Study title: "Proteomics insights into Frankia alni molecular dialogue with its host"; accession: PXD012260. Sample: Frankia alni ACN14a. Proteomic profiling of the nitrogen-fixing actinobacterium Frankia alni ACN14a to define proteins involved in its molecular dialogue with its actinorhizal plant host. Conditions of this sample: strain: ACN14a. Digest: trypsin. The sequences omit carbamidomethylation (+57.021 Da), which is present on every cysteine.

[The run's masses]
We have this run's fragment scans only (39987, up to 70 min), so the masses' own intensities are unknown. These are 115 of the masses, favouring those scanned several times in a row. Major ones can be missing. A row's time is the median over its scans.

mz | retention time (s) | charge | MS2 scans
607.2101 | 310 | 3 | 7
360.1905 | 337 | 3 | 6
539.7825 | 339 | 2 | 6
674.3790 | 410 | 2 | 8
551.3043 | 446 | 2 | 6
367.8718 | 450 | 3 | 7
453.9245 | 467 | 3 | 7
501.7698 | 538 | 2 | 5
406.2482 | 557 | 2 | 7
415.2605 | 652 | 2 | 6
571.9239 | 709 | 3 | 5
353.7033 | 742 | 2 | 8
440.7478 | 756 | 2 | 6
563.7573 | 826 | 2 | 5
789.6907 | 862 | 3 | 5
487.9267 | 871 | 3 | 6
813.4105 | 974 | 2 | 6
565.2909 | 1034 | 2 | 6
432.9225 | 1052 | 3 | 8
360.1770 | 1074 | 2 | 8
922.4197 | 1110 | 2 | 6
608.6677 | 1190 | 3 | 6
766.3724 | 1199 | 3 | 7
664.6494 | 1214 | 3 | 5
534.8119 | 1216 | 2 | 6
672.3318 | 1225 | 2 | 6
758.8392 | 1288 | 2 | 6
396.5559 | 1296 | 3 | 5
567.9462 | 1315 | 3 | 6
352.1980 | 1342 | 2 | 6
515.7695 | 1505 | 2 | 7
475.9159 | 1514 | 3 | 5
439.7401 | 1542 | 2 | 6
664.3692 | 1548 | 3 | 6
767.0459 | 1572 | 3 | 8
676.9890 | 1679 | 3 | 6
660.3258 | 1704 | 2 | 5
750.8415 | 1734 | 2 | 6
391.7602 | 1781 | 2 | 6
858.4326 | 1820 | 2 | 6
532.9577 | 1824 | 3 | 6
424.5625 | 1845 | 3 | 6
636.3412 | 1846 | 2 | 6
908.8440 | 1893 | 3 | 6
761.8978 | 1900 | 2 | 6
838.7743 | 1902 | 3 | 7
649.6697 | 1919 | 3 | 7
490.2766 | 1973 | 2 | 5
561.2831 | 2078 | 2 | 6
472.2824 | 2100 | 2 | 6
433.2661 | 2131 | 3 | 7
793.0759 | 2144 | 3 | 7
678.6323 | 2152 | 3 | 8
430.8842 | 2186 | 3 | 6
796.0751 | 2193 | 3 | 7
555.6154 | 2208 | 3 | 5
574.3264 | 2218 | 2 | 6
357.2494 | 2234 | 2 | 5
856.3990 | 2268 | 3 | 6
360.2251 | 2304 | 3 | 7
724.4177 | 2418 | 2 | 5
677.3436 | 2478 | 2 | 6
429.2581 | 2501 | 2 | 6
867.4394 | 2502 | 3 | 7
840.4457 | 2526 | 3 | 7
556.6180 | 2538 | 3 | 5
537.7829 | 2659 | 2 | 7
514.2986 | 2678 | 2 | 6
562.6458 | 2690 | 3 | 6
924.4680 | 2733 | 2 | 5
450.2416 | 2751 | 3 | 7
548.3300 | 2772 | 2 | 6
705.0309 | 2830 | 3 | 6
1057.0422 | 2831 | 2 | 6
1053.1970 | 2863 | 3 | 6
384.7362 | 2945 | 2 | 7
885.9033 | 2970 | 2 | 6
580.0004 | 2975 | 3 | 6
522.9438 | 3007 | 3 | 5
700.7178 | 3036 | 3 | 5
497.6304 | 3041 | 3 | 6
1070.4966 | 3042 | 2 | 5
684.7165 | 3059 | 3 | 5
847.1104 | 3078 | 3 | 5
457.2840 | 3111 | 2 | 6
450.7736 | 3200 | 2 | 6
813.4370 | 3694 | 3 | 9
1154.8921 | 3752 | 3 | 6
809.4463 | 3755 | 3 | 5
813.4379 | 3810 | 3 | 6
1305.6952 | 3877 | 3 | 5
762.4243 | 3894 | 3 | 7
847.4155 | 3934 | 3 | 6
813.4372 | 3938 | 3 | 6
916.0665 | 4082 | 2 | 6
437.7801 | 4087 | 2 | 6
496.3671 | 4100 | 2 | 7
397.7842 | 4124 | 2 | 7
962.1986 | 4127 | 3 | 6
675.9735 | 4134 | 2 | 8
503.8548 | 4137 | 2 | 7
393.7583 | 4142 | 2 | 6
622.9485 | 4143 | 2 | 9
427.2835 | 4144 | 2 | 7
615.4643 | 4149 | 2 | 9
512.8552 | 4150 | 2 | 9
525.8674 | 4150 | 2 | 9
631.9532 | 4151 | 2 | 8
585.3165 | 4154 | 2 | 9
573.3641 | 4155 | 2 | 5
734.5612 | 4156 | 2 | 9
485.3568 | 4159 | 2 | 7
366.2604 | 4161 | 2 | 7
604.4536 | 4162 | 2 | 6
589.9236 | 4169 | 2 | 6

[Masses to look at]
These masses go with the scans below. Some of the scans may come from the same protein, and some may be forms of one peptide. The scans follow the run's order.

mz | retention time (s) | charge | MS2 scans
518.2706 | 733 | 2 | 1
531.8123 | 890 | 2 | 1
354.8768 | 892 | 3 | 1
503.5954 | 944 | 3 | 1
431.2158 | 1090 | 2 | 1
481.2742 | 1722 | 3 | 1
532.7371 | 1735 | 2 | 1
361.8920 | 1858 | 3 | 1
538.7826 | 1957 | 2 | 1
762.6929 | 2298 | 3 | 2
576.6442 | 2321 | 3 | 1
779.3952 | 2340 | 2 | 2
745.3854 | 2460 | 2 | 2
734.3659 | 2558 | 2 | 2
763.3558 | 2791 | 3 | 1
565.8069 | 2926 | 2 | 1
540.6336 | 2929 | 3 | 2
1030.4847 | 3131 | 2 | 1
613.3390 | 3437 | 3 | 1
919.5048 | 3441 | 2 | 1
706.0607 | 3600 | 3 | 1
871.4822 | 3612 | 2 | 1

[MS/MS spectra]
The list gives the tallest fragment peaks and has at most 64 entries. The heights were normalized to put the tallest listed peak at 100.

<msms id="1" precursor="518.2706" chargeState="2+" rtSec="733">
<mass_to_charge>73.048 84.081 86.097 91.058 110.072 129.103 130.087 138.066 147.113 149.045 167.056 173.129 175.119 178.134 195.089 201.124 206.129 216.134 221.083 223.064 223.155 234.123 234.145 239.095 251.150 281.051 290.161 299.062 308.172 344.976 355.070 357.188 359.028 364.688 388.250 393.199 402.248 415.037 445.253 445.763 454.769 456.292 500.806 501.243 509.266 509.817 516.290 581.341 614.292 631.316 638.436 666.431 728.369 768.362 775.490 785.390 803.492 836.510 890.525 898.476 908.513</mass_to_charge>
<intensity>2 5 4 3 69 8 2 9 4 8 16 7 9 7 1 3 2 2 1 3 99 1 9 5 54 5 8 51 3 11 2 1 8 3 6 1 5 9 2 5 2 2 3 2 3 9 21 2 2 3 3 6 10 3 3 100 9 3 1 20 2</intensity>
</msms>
Peptide: HIGPDAAAQR
Estimated probability: 0.99
Source protein: Glycine dehydrogenase (decarboxylating) (gcvP, Q0RBX3)
Fragment matches: 175.119 = y1; 445.253 = y4; 516.290 = y5; 631.316 = y6; 728.369 = y7; 364.688 = y7^2; 785.390 = y8; 393.199 = y8^2; 898.476 = y9; 251.150 = b2; 308.172 = b3; 357.188 = y3-NH3; 614.292 = y6-NH3; 768.362 = y8-NH3; 290.161 = b3-H2O; 223.155 = a2; 509.266 = precursor-H2O^2; 86.097 = imm L/I; 110.072 = imm H
Likely interfering peptide: SLVRPLHSK, 2+, precursor 518.82. Ions: 147.113 = y1; 201.124 = b2; 234.145 = y2; 456.292 = b4; 581.341 = y5; 666.431 = b6; 803.492 = b7; 836.510 = y7; 890.525 = b8

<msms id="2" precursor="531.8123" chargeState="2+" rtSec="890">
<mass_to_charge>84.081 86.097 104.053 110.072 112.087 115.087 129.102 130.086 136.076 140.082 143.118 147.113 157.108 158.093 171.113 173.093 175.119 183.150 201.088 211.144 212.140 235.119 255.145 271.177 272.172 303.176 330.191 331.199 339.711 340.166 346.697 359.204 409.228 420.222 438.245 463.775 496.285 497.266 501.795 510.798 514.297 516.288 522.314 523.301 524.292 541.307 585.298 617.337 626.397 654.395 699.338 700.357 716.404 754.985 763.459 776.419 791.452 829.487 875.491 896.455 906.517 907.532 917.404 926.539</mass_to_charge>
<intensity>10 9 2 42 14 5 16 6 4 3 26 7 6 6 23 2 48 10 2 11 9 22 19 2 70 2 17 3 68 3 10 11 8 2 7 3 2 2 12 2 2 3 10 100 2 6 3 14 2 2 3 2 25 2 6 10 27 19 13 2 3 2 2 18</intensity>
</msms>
Peptide: AVVDRLHPR
Estimated probability: 0.99
Source protein: Geranylgeranyl pyrophosphate synthetase (GGPP synthetase) (GGPPSASE) (Geranylgeranyl diphosphate synthase) (fppS, Q0RQT4)
Fragment matches: 175.119 = y1; 272.172 = y2; 409.228 = y3; 522.314 = y4; 339.711 = y5^2; 171.113 = b2; 541.307 = b5; 654.395 = b6; 791.452 = b7; 157.108 = y1-H2O; 158.093 = y1-NH3; 255.145 = y2-NH3; 331.199 = y5-NH3^2; 776.419 = y6-NH3; 875.491 = y7-NH3; 438.245 = y7-NH3^2; 143.118 = a2; 626.397 = a6; 763.459 = a7; 523.301 = precursor-NH3^2; 86.097 = imm L/I; 110.072 = imm H; 112.087 = imm R-NH3
Likely interfering peptide: HPLVTAAQAR, 2+, precursor 532.30. Ions: 235.119 = b2; 516.288 = y5; 617.337 = y6; 716.404 = y7; 829.487 = y8; 926.539 = y9

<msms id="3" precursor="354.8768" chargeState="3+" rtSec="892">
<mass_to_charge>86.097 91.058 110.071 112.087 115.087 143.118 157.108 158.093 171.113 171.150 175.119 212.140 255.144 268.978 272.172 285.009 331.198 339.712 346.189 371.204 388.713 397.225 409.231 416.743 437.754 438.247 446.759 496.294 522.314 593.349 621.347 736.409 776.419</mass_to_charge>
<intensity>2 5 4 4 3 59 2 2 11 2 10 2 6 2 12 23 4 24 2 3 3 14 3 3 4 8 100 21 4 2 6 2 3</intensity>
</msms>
The same neutral mass as scan 2, in a different charge state and at about the same time. The peaks in common include scan 2's b2, y1, y2, y3, y4 and y5^2.
Peptide: AVVDRLHPR
Estimated probability: 0.99
Source protein: Geranylgeranyl pyrophosphate synthetase (GGPP synthetase) (GGPPSASE) (Geranylgeranyl diphosphate synthase) (fppS, Q0RQT4)
Fragment matches: 175.119 = y1; 272.172 = y2; 409.231 = y3; 522.314 = y4; 339.712 = y5^2; 397.225 = y6^2; 446.759 = y7^2; 496.294 = y8^2; 171.113 = b2; 157.108 = y1-H2O; 158.093 = y1-NH3; 255.144 = y2-NH3; 331.198 = y5-NH3^2; 776.419 = y6-NH3; 388.713 = y6-NH3^2; 437.754 = y7-H2O^2; 438.247 = y7-NH3^2; 143.118 = a2; 371.204 = internal-VDR; 86.097 = imm L/I; 110.071 = imm H; 112.087 = imm R-NH3

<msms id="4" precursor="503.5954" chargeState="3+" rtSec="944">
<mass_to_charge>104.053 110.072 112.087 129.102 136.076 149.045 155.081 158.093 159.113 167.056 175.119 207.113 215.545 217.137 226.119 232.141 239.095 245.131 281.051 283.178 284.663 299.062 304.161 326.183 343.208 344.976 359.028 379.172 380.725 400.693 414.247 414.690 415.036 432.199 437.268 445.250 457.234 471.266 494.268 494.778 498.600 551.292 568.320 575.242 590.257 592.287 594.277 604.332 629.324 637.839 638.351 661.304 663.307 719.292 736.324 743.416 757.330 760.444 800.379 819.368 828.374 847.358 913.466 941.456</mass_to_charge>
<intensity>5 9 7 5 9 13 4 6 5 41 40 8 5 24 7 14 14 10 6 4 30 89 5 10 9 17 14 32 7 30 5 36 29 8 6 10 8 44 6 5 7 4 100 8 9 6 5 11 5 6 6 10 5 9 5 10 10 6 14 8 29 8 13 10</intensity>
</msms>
Peptide: AYHRDNALPGAPAR
Estimated probability: 0.99
Source protein: Glycine dehydrogenase (decarboxylating) (gcvP, Q0RBX3)
Fragment matches: 175.119 = y1; 343.208 = y3; 414.247 = y4; 471.266 = y5; 568.320 = y6; 284.663 = y6^2; 637.839 = y12^2; 757.330 = b6; 379.172 = b6^2; 828.374 = b7; 414.690 = b7^2; 941.456 = b8; 158.093 = y1-NH3; 326.183 = y3-NH3; 551.292 = y6-NH3; 629.324 = y12-NH3^2; 207.113 = a2; 800.379 = a7; 913.466 = a8; 155.081 = internal-PG; 226.119 = internal-PGA; 110.072 = imm H; 112.087 = imm R-NH3; 136.076 = imm Y

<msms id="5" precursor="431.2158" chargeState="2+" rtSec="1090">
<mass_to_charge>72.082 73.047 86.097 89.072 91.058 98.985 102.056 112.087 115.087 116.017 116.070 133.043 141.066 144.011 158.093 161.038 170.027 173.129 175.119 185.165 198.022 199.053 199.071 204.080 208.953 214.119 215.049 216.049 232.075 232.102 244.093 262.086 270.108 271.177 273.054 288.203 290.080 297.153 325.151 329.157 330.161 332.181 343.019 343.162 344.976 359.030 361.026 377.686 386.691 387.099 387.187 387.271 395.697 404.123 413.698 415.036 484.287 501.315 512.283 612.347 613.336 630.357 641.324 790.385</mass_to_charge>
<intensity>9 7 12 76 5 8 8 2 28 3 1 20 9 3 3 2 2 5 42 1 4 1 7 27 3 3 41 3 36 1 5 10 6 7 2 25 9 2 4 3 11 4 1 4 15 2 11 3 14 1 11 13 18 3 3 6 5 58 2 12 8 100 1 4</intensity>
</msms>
Peptide: ACENVLR
Estimated probability: 0.99
Source protein: Geranylgeranyl pyrophosphate synthetase (GGPP synthetase) (GGPPSASE) (Geranylgeranyl diphosphate synthase) (fppS, Q0RQT4)
Fragment matches: 175.119 = y1; 288.203 = y2; 387.271 = y3; 501.315 = y4; 630.357 = y5; 790.385 = y6; 395.697 = y6^2; 232.075 = b2; 158.093 = y1-NH3; 271.177 = y2-NH3; 484.287 = y4-NH3; 612.347 = y5-H2O; 613.336 = y5-NH3; 386.691 = y6-H2O^2; 387.187 = y6-NH3^2; 204.080 = a2; 214.119 = internal-NV; 244.093 = internal-EN; 262.086 = internal-CE-CO; 290.080 = internal-CE; 325.151 = internal-ENV-H2O; 343.162 = internal-ENV; 404.123 = internal-CEN; 72.082 = imm V; 86.097 = imm L/I; 102.056 = imm E; 112.087 = imm R-NH3; 133.043 = imm C(cam)

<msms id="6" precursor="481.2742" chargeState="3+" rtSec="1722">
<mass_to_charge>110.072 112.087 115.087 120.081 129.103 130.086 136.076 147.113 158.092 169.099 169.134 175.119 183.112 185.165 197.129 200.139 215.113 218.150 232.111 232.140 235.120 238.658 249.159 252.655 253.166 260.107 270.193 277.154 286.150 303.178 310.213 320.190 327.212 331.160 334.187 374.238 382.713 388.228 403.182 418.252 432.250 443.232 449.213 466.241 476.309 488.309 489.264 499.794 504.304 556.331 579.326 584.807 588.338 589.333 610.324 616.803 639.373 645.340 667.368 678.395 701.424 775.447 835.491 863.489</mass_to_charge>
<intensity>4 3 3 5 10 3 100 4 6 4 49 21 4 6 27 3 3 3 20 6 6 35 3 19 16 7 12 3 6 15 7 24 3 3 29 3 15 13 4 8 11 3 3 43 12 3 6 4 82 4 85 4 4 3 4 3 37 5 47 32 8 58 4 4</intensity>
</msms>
Peptide: LRPHYPVLYAGR
Estimated probability: 0.99
Source protein: Glycine dehydrogenase (decarboxylating) (gcvP, Q0RBX3)
Fragment matches: 175.119 = y1; 232.140 = y2; 303.178 = y3; 466.241 = y4; 579.326 = y5; 678.395 = y6; 775.447 = y7; 388.228 = y7^2; 270.193 = b2; 504.304 = b4; 252.655 = b4^2; 667.368 = b5; 334.187 = b5^2; 382.713 = b6^2; 863.489 = b7; 432.250 = b7^2; 158.092 = y1-NH3; 215.113 = y2-NH3; 286.150 = y3-NH3; 449.213 = y4-NH3; 253.166 = b2-NH3; 476.309 = a4; 639.373 = a5; 835.491 = a7; 169.134 = internal-PV-CO; 197.129 = internal-PV; 235.120 = internal-PH; 249.159 = internal-LY-CO; 277.154 = internal-LY; 310.213 = internal-PVL; 110.072 = imm H; 112.087 = imm R-NH3; 136.076 = imm Y

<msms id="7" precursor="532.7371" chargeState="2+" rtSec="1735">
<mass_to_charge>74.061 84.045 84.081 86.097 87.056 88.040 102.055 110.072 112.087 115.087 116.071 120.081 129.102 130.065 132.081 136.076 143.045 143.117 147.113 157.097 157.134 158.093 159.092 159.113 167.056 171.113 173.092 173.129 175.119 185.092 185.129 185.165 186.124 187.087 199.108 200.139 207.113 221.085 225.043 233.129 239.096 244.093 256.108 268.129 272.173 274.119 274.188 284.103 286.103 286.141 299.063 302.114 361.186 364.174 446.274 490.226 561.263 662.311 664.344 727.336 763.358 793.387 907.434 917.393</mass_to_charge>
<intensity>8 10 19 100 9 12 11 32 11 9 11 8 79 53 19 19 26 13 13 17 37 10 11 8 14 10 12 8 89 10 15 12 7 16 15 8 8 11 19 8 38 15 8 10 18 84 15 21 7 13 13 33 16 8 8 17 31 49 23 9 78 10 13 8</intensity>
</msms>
Peptide: DWTTAEADR
Estimated probability: 0.99
Source protein: Geranylgeranyl pyrophosphate synthetase (GGPP synthetase) (GGPPSASE) (Geranylgeranyl diphosphate synthase) (fppS, Q0RQT4)
Fragment matches: 175.119 = y1; 361.186 = y3; 490.226 = y4; 561.263 = y5; 662.311 = y6; 763.358 = y7; 302.114 = b2; 158.093 = y1-NH3; 284.103 = b2-H2O; 88.040 = a1; 274.119 = a2; 74.061 = imm T; 84.045 = imm E-H2O; 102.055 = imm E; 112.087 = imm R-NH3; 159.092 = imm W

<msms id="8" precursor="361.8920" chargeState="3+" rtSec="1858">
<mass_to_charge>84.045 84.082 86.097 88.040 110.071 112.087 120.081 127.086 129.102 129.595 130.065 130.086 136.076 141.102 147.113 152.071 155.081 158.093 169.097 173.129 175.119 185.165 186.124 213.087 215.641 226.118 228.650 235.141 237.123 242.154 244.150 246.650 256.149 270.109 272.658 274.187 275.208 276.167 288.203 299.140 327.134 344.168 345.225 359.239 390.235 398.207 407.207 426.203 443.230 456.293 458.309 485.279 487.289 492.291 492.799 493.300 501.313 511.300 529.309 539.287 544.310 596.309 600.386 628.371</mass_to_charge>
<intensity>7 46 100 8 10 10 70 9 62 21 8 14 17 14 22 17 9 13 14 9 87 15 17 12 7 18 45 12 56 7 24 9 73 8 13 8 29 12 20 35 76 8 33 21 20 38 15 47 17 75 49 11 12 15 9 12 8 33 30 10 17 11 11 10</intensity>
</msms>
Peptide: GRTLTVPALR
Estimated probability: 0.99
Source protein: Geranylgeranyl pyrophosphate synthetase (GGPP synthetase) (GGPPSASE) (Geranylgeranyl diphosphate synthase) (fppS, Q0RQT4)
Fragment matches: 175.119 = y1; 288.203 = y2; 359.239 = y3; 456.293 = y4; 228.650 = y4^2; 158.093 = b3^2; 529.309 = b5; 511.300 = b5-H2O; 501.313 = a5; 86.097 = imm L/I; 112.087 = imm R-NH3

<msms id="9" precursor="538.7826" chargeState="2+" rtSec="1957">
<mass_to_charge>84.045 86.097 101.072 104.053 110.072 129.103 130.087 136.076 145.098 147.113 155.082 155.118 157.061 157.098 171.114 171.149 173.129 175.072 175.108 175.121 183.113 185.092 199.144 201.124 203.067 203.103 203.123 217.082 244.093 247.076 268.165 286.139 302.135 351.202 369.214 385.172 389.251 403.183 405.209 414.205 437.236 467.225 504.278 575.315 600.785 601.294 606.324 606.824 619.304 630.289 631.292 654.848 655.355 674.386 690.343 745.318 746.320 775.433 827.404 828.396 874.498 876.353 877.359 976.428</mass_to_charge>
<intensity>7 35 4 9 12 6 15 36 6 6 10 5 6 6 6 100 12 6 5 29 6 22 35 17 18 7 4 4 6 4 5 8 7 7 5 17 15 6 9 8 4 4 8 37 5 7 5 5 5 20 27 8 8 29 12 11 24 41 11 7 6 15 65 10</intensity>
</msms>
Peptide: SDVTVADTLR
Estimated probability: 0.99
Source protein: Geranylgeranyl pyrophosphate synthetase (GGPP synthetase) (GGPPSASE) (Geranylgeranyl diphosphate synthase) (fppS, Q0RQT4)
Fragment matches: 175.121 = y1; 389.251 = y3; 504.278 = y4; 575.315 = y5; 674.386 = y6; 775.433 = y7; 874.498 = y8; 203.067 = b2; 302.135 = b3; 403.183 = b4; 385.172 = b4-H2O; 175.072 = a2; 286.139 = internal-VAD; 86.097 = imm L/I
Likely interfering peptide: TTTPGLTIHAVDTER, 3+, precursor 537.95. Ions: 203.103 = b2; 405.209 = y3; 619.304 = y5; 690.343 = y6; 827.404 = y7

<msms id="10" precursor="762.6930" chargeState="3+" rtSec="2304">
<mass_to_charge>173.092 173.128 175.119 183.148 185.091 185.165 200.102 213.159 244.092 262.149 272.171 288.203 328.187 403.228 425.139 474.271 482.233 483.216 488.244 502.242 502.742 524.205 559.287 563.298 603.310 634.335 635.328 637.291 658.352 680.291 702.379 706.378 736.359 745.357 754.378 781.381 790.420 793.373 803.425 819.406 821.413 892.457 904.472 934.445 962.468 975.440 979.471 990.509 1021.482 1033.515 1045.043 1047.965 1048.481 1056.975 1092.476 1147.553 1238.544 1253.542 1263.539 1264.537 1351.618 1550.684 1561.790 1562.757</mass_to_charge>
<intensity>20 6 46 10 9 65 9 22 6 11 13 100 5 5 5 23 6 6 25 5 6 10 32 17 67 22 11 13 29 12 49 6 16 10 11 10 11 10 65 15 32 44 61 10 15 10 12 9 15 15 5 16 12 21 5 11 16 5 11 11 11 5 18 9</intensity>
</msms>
Peptide: LVDGDHVGVSCNETTVEADLR
Estimated probability: 0.99
Source protein: Glycine dehydrogenase (decarboxylating) (gcvP, Q0RBX3)
Fragment matches: 175.119 = y1; 288.203 = y2; 403.228 = y3; 474.271 = y4; 603.310 = y5; 702.379 = y6; 803.425 = y7; 904.472 = y8; 1033.515 = y9; 1147.553 = y10; 1550.684 = y14; 213.159 = b2; 328.187 = b3; 637.291 = b6; 736.359 = b7; 793.373 = b8; 892.457 = b9; 979.471 = b10; 1253.542 = b12; 482.233 = b5-H2O; 1047.965 = b20-NH3^2; 185.165 = a2; 244.092 = internal-NE; 425.139 = internal-DGDH

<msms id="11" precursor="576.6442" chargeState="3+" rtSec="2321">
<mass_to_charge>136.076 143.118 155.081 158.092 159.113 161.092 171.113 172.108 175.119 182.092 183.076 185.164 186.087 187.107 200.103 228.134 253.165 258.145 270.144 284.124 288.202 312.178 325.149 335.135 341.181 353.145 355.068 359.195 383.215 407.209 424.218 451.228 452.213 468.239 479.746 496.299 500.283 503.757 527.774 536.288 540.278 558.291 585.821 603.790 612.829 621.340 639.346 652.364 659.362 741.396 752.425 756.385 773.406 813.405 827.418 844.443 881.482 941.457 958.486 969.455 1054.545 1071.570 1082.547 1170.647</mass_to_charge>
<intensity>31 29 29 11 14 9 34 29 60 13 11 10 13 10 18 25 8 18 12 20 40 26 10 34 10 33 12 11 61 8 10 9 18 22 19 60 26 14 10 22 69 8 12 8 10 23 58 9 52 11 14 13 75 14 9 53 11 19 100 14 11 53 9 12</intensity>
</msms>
Peptide: QATSVAVLNANYIAHR
Estimated probability: 0.99
Source protein: Glycine dehydrogenase (decarboxylating) (gcvP, Q0RBX3)
Fragment matches: 175.119 = y1; 312.178 = y2; 383.215 = y3; 496.299 = y4; 659.362 = y5; 773.406 = y6; 844.443 = y7; 958.486 = y8; 479.746 = y8^2; 1071.570 = y9; 536.288 = y9^2; 1170.647 = y10; 585.821 = y10^2; 621.340 = y11^2; 200.103 = b2; 558.291 = b6; 158.092 = y1-NH3; 756.385 = y6-NH3; 827.418 = y7-NH3; 941.457 = y8-NH3; 1054.545 = y9-NH3; 527.774 = y9-NH3^2; 612.829 = y11-NH3^2; 182.092 = b2-H2O; 183.076 = b2-NH3; 284.124 = b3-NH3; 540.278 = b6-H2O; 639.346 = b7-H2O; 752.425 = b8-H2O; 172.108 = a2; 143.118 = internal-VA-CO; 159.113 = internal-SV-CO; 171.113 = internal-VA; 186.087 = internal-NA; 187.107 = internal-SV; 228.134 = internal-LN; 258.145 = internal-SVA; 359.195 = internal-ATSV; 136.076 = imm Y

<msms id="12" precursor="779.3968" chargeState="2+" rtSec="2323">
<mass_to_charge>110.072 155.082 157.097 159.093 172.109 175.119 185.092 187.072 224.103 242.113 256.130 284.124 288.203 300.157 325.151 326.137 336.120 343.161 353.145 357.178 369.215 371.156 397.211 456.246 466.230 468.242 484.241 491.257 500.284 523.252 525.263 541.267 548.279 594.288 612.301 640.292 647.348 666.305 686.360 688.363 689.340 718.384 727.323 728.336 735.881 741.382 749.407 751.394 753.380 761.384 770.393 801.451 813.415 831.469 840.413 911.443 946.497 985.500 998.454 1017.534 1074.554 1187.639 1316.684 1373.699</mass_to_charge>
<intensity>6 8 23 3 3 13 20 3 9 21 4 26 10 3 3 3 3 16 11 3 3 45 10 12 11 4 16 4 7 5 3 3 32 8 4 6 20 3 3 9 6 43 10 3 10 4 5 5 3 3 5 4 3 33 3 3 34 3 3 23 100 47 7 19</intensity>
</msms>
Peptide: SPGELGADIAVGSTQR
Estimated probability: 0.99
Source protein: Glycine dehydrogenase (decarboxylating) (gcvP, Q0RBX3)
Fragment matches: 175.119 = y1; 491.257 = y4; 548.279 = y5; 647.348 = y6; 718.384 = y7; 831.469 = y8; 946.497 = y9; 1017.534 = y10; 1074.554 = y11; 1187.639 = y12; 1316.684 = y13; 1373.699 = y14; 735.881 = y15^2; 185.092 = b2; 242.113 = b3; 371.156 = b4; 484.241 = b5; 541.267 = b6; 612.301 = b7; 727.323 = b8; 840.413 = b9; 911.443 = b10; 224.103 = b3-H2O; 353.145 = b4-H2O; 466.230 = b5-H2O; 523.252 = b6-H2O; 594.288 = b7-H2O; 157.097 = a2; 343.161 = a4; 456.246 = a5; 770.393 = precursor-H2O^2; 155.082 = internal-PG; 187.072 = internal-GE; 284.124 = internal-PGE; 300.157 = internal-GEL; 357.178 = internal-GELG; 397.211 = internal-PGEL; 525.263 = internal-PGELGA

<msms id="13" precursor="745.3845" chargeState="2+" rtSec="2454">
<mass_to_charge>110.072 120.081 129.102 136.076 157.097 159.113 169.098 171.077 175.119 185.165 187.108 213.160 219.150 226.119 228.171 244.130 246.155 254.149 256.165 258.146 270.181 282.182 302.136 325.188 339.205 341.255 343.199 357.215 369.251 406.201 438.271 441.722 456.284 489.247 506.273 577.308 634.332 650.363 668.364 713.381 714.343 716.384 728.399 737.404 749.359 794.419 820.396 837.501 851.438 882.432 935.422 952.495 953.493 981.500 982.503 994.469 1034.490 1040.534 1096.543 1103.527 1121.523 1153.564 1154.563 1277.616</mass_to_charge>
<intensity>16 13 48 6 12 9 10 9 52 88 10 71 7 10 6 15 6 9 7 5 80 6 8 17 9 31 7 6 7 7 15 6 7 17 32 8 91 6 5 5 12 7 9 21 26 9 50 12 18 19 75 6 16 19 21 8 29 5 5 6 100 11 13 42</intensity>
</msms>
Peptide: LVGVSVDADGAPAYR
Estimated probability: 0.99
Source protein: Glycine dehydrogenase (decarboxylating) (gcvP, Q0RBX3)
Fragment matches: 175.119 = y1; 506.273 = y4; 577.308 = y5; 634.332 = y6; 749.359 = y7; 820.396 = y8; 935.422 = y9; 1034.490 = y10; 1121.523 = y11; 1277.616 = y13; 213.160 = b2; 270.181 = b3; 369.251 = b4; 456.284 = b5; 489.247 = y4-NH3; 438.271 = b5-H2O; 185.165 = a2; 341.255 = a4; 129.102 = internal-VG-CO; 157.097 = internal-VG; 159.113 = internal-VS-CO; 169.098 = internal-AP; 187.108 = internal-VS; 226.119 = internal-GAP; 244.130 = internal-GVS; 256.165 = internal-VGV; 302.136 = internal-SVD; 343.199 = internal-VGVS; 136.076 = imm Y
Likely interfering peptide: IRDEEAPAVVGGSTGGSASGLFR, 3+, precursor 745.05. Ions: 650.363 = y6; 714.343 = b6; 794.419 = y8; 851.438 = y9; 882.432 = b8; 981.500 = b9; 1096.543 = y12; 1153.564 = y13

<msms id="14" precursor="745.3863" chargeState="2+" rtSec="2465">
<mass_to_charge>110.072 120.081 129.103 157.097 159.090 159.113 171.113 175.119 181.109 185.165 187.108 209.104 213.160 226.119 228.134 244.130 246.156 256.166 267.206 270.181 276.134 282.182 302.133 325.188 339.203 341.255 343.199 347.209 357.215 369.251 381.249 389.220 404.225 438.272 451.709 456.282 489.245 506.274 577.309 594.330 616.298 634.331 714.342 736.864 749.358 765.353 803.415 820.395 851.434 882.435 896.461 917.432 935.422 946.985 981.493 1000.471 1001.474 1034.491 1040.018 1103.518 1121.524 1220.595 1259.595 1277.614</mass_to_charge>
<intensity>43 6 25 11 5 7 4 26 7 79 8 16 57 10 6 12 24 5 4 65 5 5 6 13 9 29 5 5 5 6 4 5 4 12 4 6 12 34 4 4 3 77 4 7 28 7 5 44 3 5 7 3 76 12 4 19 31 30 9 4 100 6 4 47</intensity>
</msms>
Same precursor as scan 13 and at about the same time. The peaks in common include that scan's y5, y6, y7, y8, y9, y10, y11 and y13.
Peptide: LVGVSVDADGAPAYR
Estimated probability: 0.99
Source protein: Glycine dehydrogenase (decarboxylating) (gcvP, Q0RBX3)
Fragment matches: 175.119 = y1; 506.274 = y4; 577.309 = y5; 634.331 = y6; 749.358 = y7; 820.395 = y8; 935.422 = y9; 1034.491 = y10; 1121.524 = y11; 1220.595 = y12; 1277.614 = y13; 213.160 = b2; 270.181 = b3; 369.251 = b4; 456.282 = b5; 489.245 = y4-NH3; 1103.518 = y11-H2O; 1259.595 = y13-H2O; 438.272 = b5-H2O; 185.165 = a2; 341.255 = a4; 129.103 = internal-VG-CO; 157.097 = internal-VG; 159.113 = internal-VS-CO; 187.108 = internal-VS; 226.119 = internal-GAP; 244.130 = internal-GVS; 256.166 = internal-VGV; 302.133 = internal-SVD; 343.199 = internal-VGVS

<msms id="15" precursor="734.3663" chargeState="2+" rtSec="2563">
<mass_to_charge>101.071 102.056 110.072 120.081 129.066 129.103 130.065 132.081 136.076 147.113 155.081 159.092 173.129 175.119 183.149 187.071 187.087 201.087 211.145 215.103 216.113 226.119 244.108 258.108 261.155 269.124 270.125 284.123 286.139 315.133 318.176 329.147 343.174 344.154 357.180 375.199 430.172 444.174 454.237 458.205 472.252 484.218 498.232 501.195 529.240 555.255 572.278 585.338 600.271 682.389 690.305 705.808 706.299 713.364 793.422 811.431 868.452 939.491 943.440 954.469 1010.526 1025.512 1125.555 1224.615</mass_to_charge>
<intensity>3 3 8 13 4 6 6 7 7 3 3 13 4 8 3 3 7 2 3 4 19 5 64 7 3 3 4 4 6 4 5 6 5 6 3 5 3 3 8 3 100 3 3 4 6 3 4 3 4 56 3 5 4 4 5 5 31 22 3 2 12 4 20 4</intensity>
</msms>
Peptide: GWVDAAGEPLPGGGGK
Estimated probability: 0.99
Source protein: Geranylgeranyl pyrophosphate synthetase (GGPP synthetase) (GGPPSASE) (Geranylgeranyl diphosphate synthase) (fppS, Q0RQT4)
Fragment matches: 147.113 = y1; 261.155 = y3; 318.176 = y4; 375.199 = y5; 472.252 = y6; 585.338 = y7; 682.389 = y8; 811.431 = y9; 868.452 = y10; 939.491 = y11; 1010.526 = y12; 1125.555 = y13; 1224.615 = y14; 244.108 = b2; 343.174 = b3; 458.205 = b4; 529.240 = b5; 600.271 = b6; 129.103 = y1-H2O; 793.422 = y9-H2O; 216.113 = a2; 101.071 = internal-AG-CO; 129.066 = internal-AG; 155.081 = internal-PG; 183.149 = internal-PL-CO; 187.071 = internal-DA; 211.145 = internal-PL; 215.103 = internal-VD; 258.108 = internal-DAA; 269.124 = internal-PGGG; 284.123 = internal-GEP; 286.139 = internal-VDA; 315.133 = internal-DAAG; 329.147 = internal-AAGE; 102.056 = imm E; 159.092 = imm W

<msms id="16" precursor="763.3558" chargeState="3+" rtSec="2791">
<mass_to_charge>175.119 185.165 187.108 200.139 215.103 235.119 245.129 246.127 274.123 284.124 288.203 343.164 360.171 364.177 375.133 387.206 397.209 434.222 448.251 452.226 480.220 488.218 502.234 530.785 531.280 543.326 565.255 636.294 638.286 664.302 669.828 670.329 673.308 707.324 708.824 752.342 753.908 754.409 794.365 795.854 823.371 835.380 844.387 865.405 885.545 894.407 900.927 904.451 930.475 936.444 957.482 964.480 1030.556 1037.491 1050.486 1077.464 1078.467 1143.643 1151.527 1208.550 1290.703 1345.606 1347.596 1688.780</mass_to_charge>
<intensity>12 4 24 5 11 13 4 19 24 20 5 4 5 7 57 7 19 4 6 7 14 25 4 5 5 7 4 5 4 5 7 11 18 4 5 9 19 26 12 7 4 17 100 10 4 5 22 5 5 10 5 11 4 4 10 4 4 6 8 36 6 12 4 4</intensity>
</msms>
Peptide: DVCLIPSSAHGTNAASAAMAGMR
Estimated probability: 0.99
Source protein: Glycine dehydrogenase (decarboxylating) (gcvP, Q0RBX3)
Fragment matches: 175.119 = y1; 434.222 = y4; 565.255 = y5; 636.294 = y6; 794.365 = y8; 865.405 = y9; 936.444 = y10; 1050.486 = y11; 1151.527 = y12; 1208.550 = y13; 1345.606 = y14; 673.308 = y14^2; 708.824 = y15^2; 752.342 = y16^2; 795.854 = y17^2; 844.387 = y18^2; 900.927 = y19^2; 1037.491 = y21^2; 215.103 = b2; 375.133 = b3; 488.218 = b4; 664.302 = y14-H2O^2; 835.380 = y18-H2O^2; 187.108 = a2; 246.127 = internal-CL-CO; 274.123 = internal-CL; 343.164 = internal-PSSA; 387.206 = internal-CLI; 480.220 = internal-PSSAH

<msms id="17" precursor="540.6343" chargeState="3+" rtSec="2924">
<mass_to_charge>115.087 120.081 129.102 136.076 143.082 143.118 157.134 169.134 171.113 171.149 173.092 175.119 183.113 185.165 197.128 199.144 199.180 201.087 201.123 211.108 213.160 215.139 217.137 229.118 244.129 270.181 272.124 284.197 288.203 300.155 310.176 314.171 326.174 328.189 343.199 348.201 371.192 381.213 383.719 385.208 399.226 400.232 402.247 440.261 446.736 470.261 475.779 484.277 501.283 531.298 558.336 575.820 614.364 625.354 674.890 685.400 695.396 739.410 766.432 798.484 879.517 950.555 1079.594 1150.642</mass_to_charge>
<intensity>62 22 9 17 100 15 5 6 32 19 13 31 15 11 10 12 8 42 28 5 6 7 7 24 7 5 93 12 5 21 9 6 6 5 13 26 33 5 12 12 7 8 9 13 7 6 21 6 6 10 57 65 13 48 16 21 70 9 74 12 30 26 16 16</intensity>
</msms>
Peptide: AAEVVAEALAHGVNLR
Estimated probability: 0.99
Source protein: Glycine dehydrogenase (decarboxylating) (gcvP, Q0RBX3)
Fragment matches: 175.119 = y1; 288.203 = y2; 402.247 = y3; 558.336 = y5; 695.396 = y6; 348.201 = y6^2; 766.432 = y7; 383.719 = y7^2; 879.517 = y8; 440.261 = y8^2; 950.555 = y9; 475.779 = y9^2; 1079.594 = y10; 1150.642 = y11; 575.820 = y11^2; 625.354 = y12^2; 674.890 = y13^2; 739.410 = y14^2; 143.082 = b2; 272.124 = b3; 371.192 = b4; 470.261 = b5; 531.298 = y10-H2O^2; 115.087 = a2; 244.129 = a3; 343.199 = a4; 143.118 = internal-VA-CO; 171.113 = internal-VA; 171.149 = internal-VV-CO; 173.092 = internal-AE-CO; 199.144 = internal-VV; 201.087 = internal-AE; 201.123 = internal-EV-CO; 211.108 = internal-EV-H2O; 229.118 = internal-EV; 270.181 = internal-VVA; 300.155 = internal-AEV; 310.176 = internal-EVV-H2O; 314.171 = internal-EAL; 328.189 = internal-EVV; 385.208 = internal-AEAL; 399.226 = internal-AEVV

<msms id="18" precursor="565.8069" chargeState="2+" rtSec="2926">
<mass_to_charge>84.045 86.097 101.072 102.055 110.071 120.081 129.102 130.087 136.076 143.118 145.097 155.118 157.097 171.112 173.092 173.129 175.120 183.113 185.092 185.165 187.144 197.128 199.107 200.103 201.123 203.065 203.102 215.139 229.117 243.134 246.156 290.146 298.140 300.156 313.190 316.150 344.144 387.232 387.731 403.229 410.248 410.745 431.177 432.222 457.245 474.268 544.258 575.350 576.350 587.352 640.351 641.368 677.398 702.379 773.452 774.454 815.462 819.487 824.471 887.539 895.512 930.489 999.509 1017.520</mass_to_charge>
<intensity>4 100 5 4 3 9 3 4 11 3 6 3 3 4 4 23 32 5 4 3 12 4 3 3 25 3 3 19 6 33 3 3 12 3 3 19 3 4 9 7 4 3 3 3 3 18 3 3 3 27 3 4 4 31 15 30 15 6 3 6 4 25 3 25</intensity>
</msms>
Peptide: LSDLDLALDR
Estimated probability: 0.99
Source protein: Glycine dehydrogenase (decarboxylating) (gcvP, Q0RBX3)
Fragment matches: 175.120 = y1; 290.146 = y2; 403.229 = y3; 474.268 = y4; 587.352 = y5; 702.379 = y6; 815.462 = y7; 930.489 = y8; 1017.520 = y9; 201.123 = b2; 316.150 = b3; 544.258 = b5; 457.245 = y4-NH3; 999.509 = y9-H2O; 183.113 = b2-H2O; 298.140 = b3-H2O; 173.129 = a2; 203.065 = internal-SD; 229.117 = internal-DL; 300.156 = internal-DLA; 344.144 = internal-DLD; 431.177 = internal-SDLD; 86.097 = imm L/I

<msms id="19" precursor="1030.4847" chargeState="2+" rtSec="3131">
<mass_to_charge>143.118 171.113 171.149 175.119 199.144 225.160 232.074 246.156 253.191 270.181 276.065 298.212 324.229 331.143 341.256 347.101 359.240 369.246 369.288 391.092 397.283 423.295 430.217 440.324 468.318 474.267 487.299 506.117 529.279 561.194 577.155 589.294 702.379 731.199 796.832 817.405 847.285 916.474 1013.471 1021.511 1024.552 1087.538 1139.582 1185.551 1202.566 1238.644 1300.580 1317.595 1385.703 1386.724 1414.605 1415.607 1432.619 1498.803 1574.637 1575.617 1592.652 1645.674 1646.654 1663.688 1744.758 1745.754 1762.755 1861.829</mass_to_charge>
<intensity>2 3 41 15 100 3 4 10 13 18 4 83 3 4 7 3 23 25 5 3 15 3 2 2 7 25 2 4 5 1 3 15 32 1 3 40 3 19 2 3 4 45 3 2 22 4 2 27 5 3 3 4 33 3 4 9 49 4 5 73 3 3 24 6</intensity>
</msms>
Peptide: VVVVACDDDGNVDLDDLAR
Estimated probability: 0.99
Source protein: Glycine dehydrogenase (decarboxylating) (gcvP, Q0RBX3)
Fragment matches: 175.119 = y1; 246.156 = y2; 359.240 = y3; 474.267 = y4; 589.294 = y5; 702.379 = y6; 817.405 = y7; 916.474 = y8; 1087.538 = y10; 1202.566 = y11; 1317.595 = y12; 1432.619 = y13; 1592.652 = y14; 796.832 = y14^2; 1663.688 = y15; 1762.755 = y16; 1861.829 = y17; 199.144 = b2; 298.212 = b3; 397.283 = b4; 468.318 = b5; 1414.605 = y13-H2O; 1574.637 = y14-H2O; 1575.617 = y14-NH3; 1645.674 = y15-H2O; 1646.654 = y15-NH3; 1744.758 = y16-H2O; 171.149 = a2; 369.288 = a4; 440.324 = a5; 143.118 = internal-VA-CO; 171.113 = internal-VA; 232.074 = internal-AC; 270.181 = internal-VVA; 276.065 = internal-CD; 331.143 = internal-VAC; 347.101 = internal-ACD; 391.092 = internal-CDD; 506.117 = internal-CDDD; 1415.607 = y13-H2O M+1; 1745.754 = y16-H2O M+1

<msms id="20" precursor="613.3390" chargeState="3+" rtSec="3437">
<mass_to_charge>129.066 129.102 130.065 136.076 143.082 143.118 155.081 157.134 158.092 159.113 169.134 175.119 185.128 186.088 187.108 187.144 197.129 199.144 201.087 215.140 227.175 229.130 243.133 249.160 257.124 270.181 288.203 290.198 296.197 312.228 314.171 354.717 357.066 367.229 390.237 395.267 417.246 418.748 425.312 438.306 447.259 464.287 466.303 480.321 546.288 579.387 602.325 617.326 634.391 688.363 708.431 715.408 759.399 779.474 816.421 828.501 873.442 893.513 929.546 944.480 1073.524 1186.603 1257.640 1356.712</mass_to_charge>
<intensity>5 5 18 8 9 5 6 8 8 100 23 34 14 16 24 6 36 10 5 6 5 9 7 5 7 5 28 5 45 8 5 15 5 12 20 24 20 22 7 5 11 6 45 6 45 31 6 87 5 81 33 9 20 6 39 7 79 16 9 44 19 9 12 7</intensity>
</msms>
Peptide: SVPVVVALEAGGAAAEELR
Estimated probability: 0.99
Source protein: Geranylgeranyl pyrophosphate synthetase (GGPP synthetase) (GGPPSASE) (Geranylgeranyl diphosphate synthase) (fppS, Q0RQT4)
Fragment matches: 175.119 = y1; 288.203 = y2; 417.246 = y3; 546.288 = y4; 617.326 = y5; 688.363 = y6; 759.399 = y7; 816.421 = y8; 873.442 = y9; 944.480 = y10; 1073.524 = y11; 1186.603 = y12; 1257.640 = y13; 1356.712 = y14; 187.108 = b2; 158.092 = y1-NH3; 464.287 = b5-H2O; 634.391 = b7-H2O; 159.113 = a2; 129.066 = internal-AG; 143.082 = internal-AA; 157.134 = internal-AL-CO; 169.134 = internal-VP-CO; 185.128 = internal-AL; 186.088 = internal-AGG; 197.129 = internal-VP; 199.144 = internal-VV; 201.087 = internal-EA; 215.140 = internal-LE-CO; 243.133 = internal-LE; 257.124 = internal-AGGA; 270.181 = internal-VVA; 296.197 = internal-VPV; 314.171 = internal-ALE; 395.267 = internal-VPVV; 466.303 = internal-PVVVA; 579.387 = internal-PVVVAL

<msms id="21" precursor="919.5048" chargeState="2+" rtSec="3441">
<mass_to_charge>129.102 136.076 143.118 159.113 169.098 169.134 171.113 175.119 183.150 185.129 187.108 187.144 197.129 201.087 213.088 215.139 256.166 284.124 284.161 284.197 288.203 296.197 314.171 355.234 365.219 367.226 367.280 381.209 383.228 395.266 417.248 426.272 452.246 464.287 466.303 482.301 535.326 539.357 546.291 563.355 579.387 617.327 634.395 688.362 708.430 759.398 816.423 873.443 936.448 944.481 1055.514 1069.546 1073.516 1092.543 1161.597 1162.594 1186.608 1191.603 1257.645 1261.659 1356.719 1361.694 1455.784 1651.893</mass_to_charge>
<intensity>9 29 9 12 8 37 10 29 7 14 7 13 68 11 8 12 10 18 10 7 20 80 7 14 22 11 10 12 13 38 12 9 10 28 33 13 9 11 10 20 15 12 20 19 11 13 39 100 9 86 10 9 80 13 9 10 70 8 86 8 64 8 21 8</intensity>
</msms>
The same neutral mass as scan 20, at another charge and at about the same time. Recurring here: that scan's y7, y8, y9, y10, y11, y12, y13 and y14.
Peptide: SVPVVVALEAGGAAAEELR
Estimated probability: 0.99
Source protein: Geranylgeranyl pyrophosphate synthetase (GGPP synthetase) (GGPPSASE) (Geranylgeranyl diphosphate synthase) (fppS, Q0RQT4)
Fragment matches: 175.119 = y1; 288.203 = y2; 417.248 = y3; 546.291 = y4; 617.327 = y5; 688.362 = y6; 759.398 = y7; 816.423 = y8; 873.443 = y9; 944.481 = y10; 1073.516 = y11; 1186.608 = y12; 1257.645 = y13; 1356.719 = y14; 1455.784 = y15; 1651.893 = y17; 187.108 = b2; 284.161 = b3; 383.228 = b4; 482.301 = b5; 1055.514 = y11-H2O; 169.098 = b2-H2O; 365.219 = b4-H2O; 464.287 = b5-H2O; 563.355 = b6-H2O; 634.395 = b7-H2O; 159.113 = a2; 256.166 = a3; 355.234 = a4; 143.118 = internal-VA-CO; 169.134 = internal-VP-CO; 171.113 = internal-VA; 185.129 = internal-AL; 197.129 = internal-VP; 201.087 = internal-EA; 284.197 = internal-VAL; 296.197 = internal-VPV; 314.171 = internal-ALE; 395.266 = internal-VPVV; 466.303 = internal-PVVVA; 579.387 = internal-PVVVAL

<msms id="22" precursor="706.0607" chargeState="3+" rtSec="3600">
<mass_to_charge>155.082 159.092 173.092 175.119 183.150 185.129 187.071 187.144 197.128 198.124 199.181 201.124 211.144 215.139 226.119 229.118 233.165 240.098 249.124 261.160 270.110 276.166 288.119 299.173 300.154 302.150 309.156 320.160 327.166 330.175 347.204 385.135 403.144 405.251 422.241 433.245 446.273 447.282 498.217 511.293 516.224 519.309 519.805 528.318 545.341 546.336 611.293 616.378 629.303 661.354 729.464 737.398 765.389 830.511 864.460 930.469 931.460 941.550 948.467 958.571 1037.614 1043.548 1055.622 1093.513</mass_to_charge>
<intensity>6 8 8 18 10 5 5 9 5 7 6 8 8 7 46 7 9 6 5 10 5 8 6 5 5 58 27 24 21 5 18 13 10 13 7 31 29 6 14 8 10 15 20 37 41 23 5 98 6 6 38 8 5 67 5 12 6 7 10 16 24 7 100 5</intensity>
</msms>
Peptide: ATFLIDADTLPQTIAVVATR
Estimated probability: 0.99
Source protein: Glycine dehydrogenase (decarboxylating) (gcvP, Q0RBX3)
Fragment matches: 175.119 = y1; 276.166 = y2; 347.204 = y3; 446.273 = y4; 545.341 = y5; 616.378 = y6; 729.464 = y7; 830.511 = y8; 958.571 = y9; 1055.622 = y10; 528.318 = y10^2; 173.092 = b2; 320.160 = b3; 433.245 = b4; 546.336 = b5; 661.354 = b6; 948.467 = b9; 330.175 = y3-NH3; 941.550 = y9-NH3; 1037.614 = y10-H2O; 519.309 = y10-H2O^2; 519.805 = y10-NH3^2; 155.082 = b2-H2O; 302.150 = b3-H2O; 1043.548 = b10-H2O; 405.251 = a4; 183.150 = internal-LP-CO; 185.129 = internal-IA; 187.071 = internal-DA; 187.144 = internal-TL-CO; 197.128 = internal-TL-H2O; 198.124 = internal-PQ-CO; 201.124 = internal-ID-CO; 211.144 = internal-LP; 215.139 = internal-TL; 226.119 = internal-PQ; 229.118 = internal-ID; 233.165 = internal-FL-CO; 249.124 = internal-TF; 261.160 = internal-FL; 270.110 = internal-ADT-H2O; 288.119 = internal-ADT; 300.154 = internal-IDA; 309.156 = internal-PQT-H2O; 327.166 = internal-PQT; 403.144 = internal-DADT

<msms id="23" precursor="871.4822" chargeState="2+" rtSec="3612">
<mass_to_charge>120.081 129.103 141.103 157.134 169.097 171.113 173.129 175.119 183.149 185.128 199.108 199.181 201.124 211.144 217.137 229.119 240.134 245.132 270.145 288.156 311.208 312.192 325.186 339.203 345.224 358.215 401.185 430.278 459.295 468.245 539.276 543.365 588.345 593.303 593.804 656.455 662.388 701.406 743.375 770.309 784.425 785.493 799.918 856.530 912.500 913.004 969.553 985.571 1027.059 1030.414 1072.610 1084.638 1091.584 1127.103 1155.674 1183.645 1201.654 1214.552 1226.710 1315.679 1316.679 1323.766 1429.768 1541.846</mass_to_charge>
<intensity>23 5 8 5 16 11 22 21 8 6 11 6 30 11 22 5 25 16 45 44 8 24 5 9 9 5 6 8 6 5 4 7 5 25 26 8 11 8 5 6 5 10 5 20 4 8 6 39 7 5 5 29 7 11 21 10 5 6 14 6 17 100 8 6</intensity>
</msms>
Peptide: SLSMPAAVEAELLALAR
Estimated probability: 0.99
Source protein: Geranylgeranyl pyrophosphate synthetase (GGPP synthetase) (GGPPSASE) (Geranylgeranyl diphosphate synthase) (fppS, Q0RQT4)
Fragment matches: 175.119 = y1; 430.278 = y4; 543.365 = y5; 785.493 = y7; 856.530 = y8; 985.571 = y9; 1084.638 = y10; 1155.674 = y11; 1226.710 = y12; 1323.766 = y13; 662.388 = y13^2; 1541.846 = y15; 201.124 = b2; 288.156 = b3; 270.145 = b3-H2O; 401.185 = b4-H2O; 173.129 = a2; 141.103 = internal-PA-CO; 157.134 = internal-LA-CO; 169.097 = internal-PA; 171.113 = internal-AV; 185.128 = internal-LA; 229.119 = internal-VE; 240.134 = internal-PAA; 339.203 = internal-PAAV; 468.245 = internal-PAAVE

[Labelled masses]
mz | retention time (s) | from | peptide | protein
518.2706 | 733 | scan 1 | HIGPDAAAQR | gcvP
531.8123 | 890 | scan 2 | AVVDRLHPR | fppS
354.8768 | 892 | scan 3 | AVVDRLHPR | fppS
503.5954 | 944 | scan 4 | AYHRDNALPGAPAR | gcvP
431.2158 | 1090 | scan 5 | ACENVLR | fppS
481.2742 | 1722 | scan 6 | LRPHYPVLYAGR | gcvP
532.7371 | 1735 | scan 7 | DWTTAEADR | fppS
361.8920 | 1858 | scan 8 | GRTLTVPALR | fppS
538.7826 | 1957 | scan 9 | SDVTVADTLR | fppS
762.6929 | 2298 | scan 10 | LVDGDHVGVSCNETTVEADLR | gcvP
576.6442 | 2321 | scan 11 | QATSVAVLNANYIAHR | gcvP
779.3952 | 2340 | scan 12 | SPGELGADIAVGSTQR | gcvP
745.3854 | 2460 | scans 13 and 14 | LVGVSVDADGAPAYR | gcvP
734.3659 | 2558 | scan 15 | GWVDAAGEPLPGGGGK | fppS
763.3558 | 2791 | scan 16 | DVCLIPSSAHGTNAASAAMAGMR | gcvP
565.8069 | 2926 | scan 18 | LSDLDLALDR | gcvP
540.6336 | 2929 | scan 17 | AAEVVAEALAHGVNLR | gcvP
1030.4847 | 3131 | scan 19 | VVVVACDDDGNVDLDDLAR | gcvP
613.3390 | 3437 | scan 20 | SVPVVVALEAGGAAAEELR | fppS
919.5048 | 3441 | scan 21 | SVPVVVALEAGGAAAEELR | fppS
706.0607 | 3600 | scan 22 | ATFLIDADTLPQTIAVVATR | gcvP
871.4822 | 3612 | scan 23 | SLSMPAAVEAELLALAR | fppS

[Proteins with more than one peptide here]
- Scans 1, 4, 6, 10, 11, 12, 13, 14, 16, 17, 18, 19 and 22: 12 peptides of Glycine dehydrogenase (decarboxylating) (gcvP, Q0RBX3). These scans cover residues 71-80, 222-241, 323-338, 367-381, 465-501, 567-576, 657-712 and 855-882 of its 1048 residues.
- Scans 2, 3, 5, 7, 8, 9, 15, 20, 21 and 23: 8 peptides of Geranylgeranyl pyrophosphate synthetase (GGPP synthetase) (GGPPSASE) (Geranylgeranyl diphosphate synthase) (fppS, Q0RQT4). These scans cover residues 12-30, 40-55, 169-178, 250-268, 296-304 and 308-331 of its 338 residues.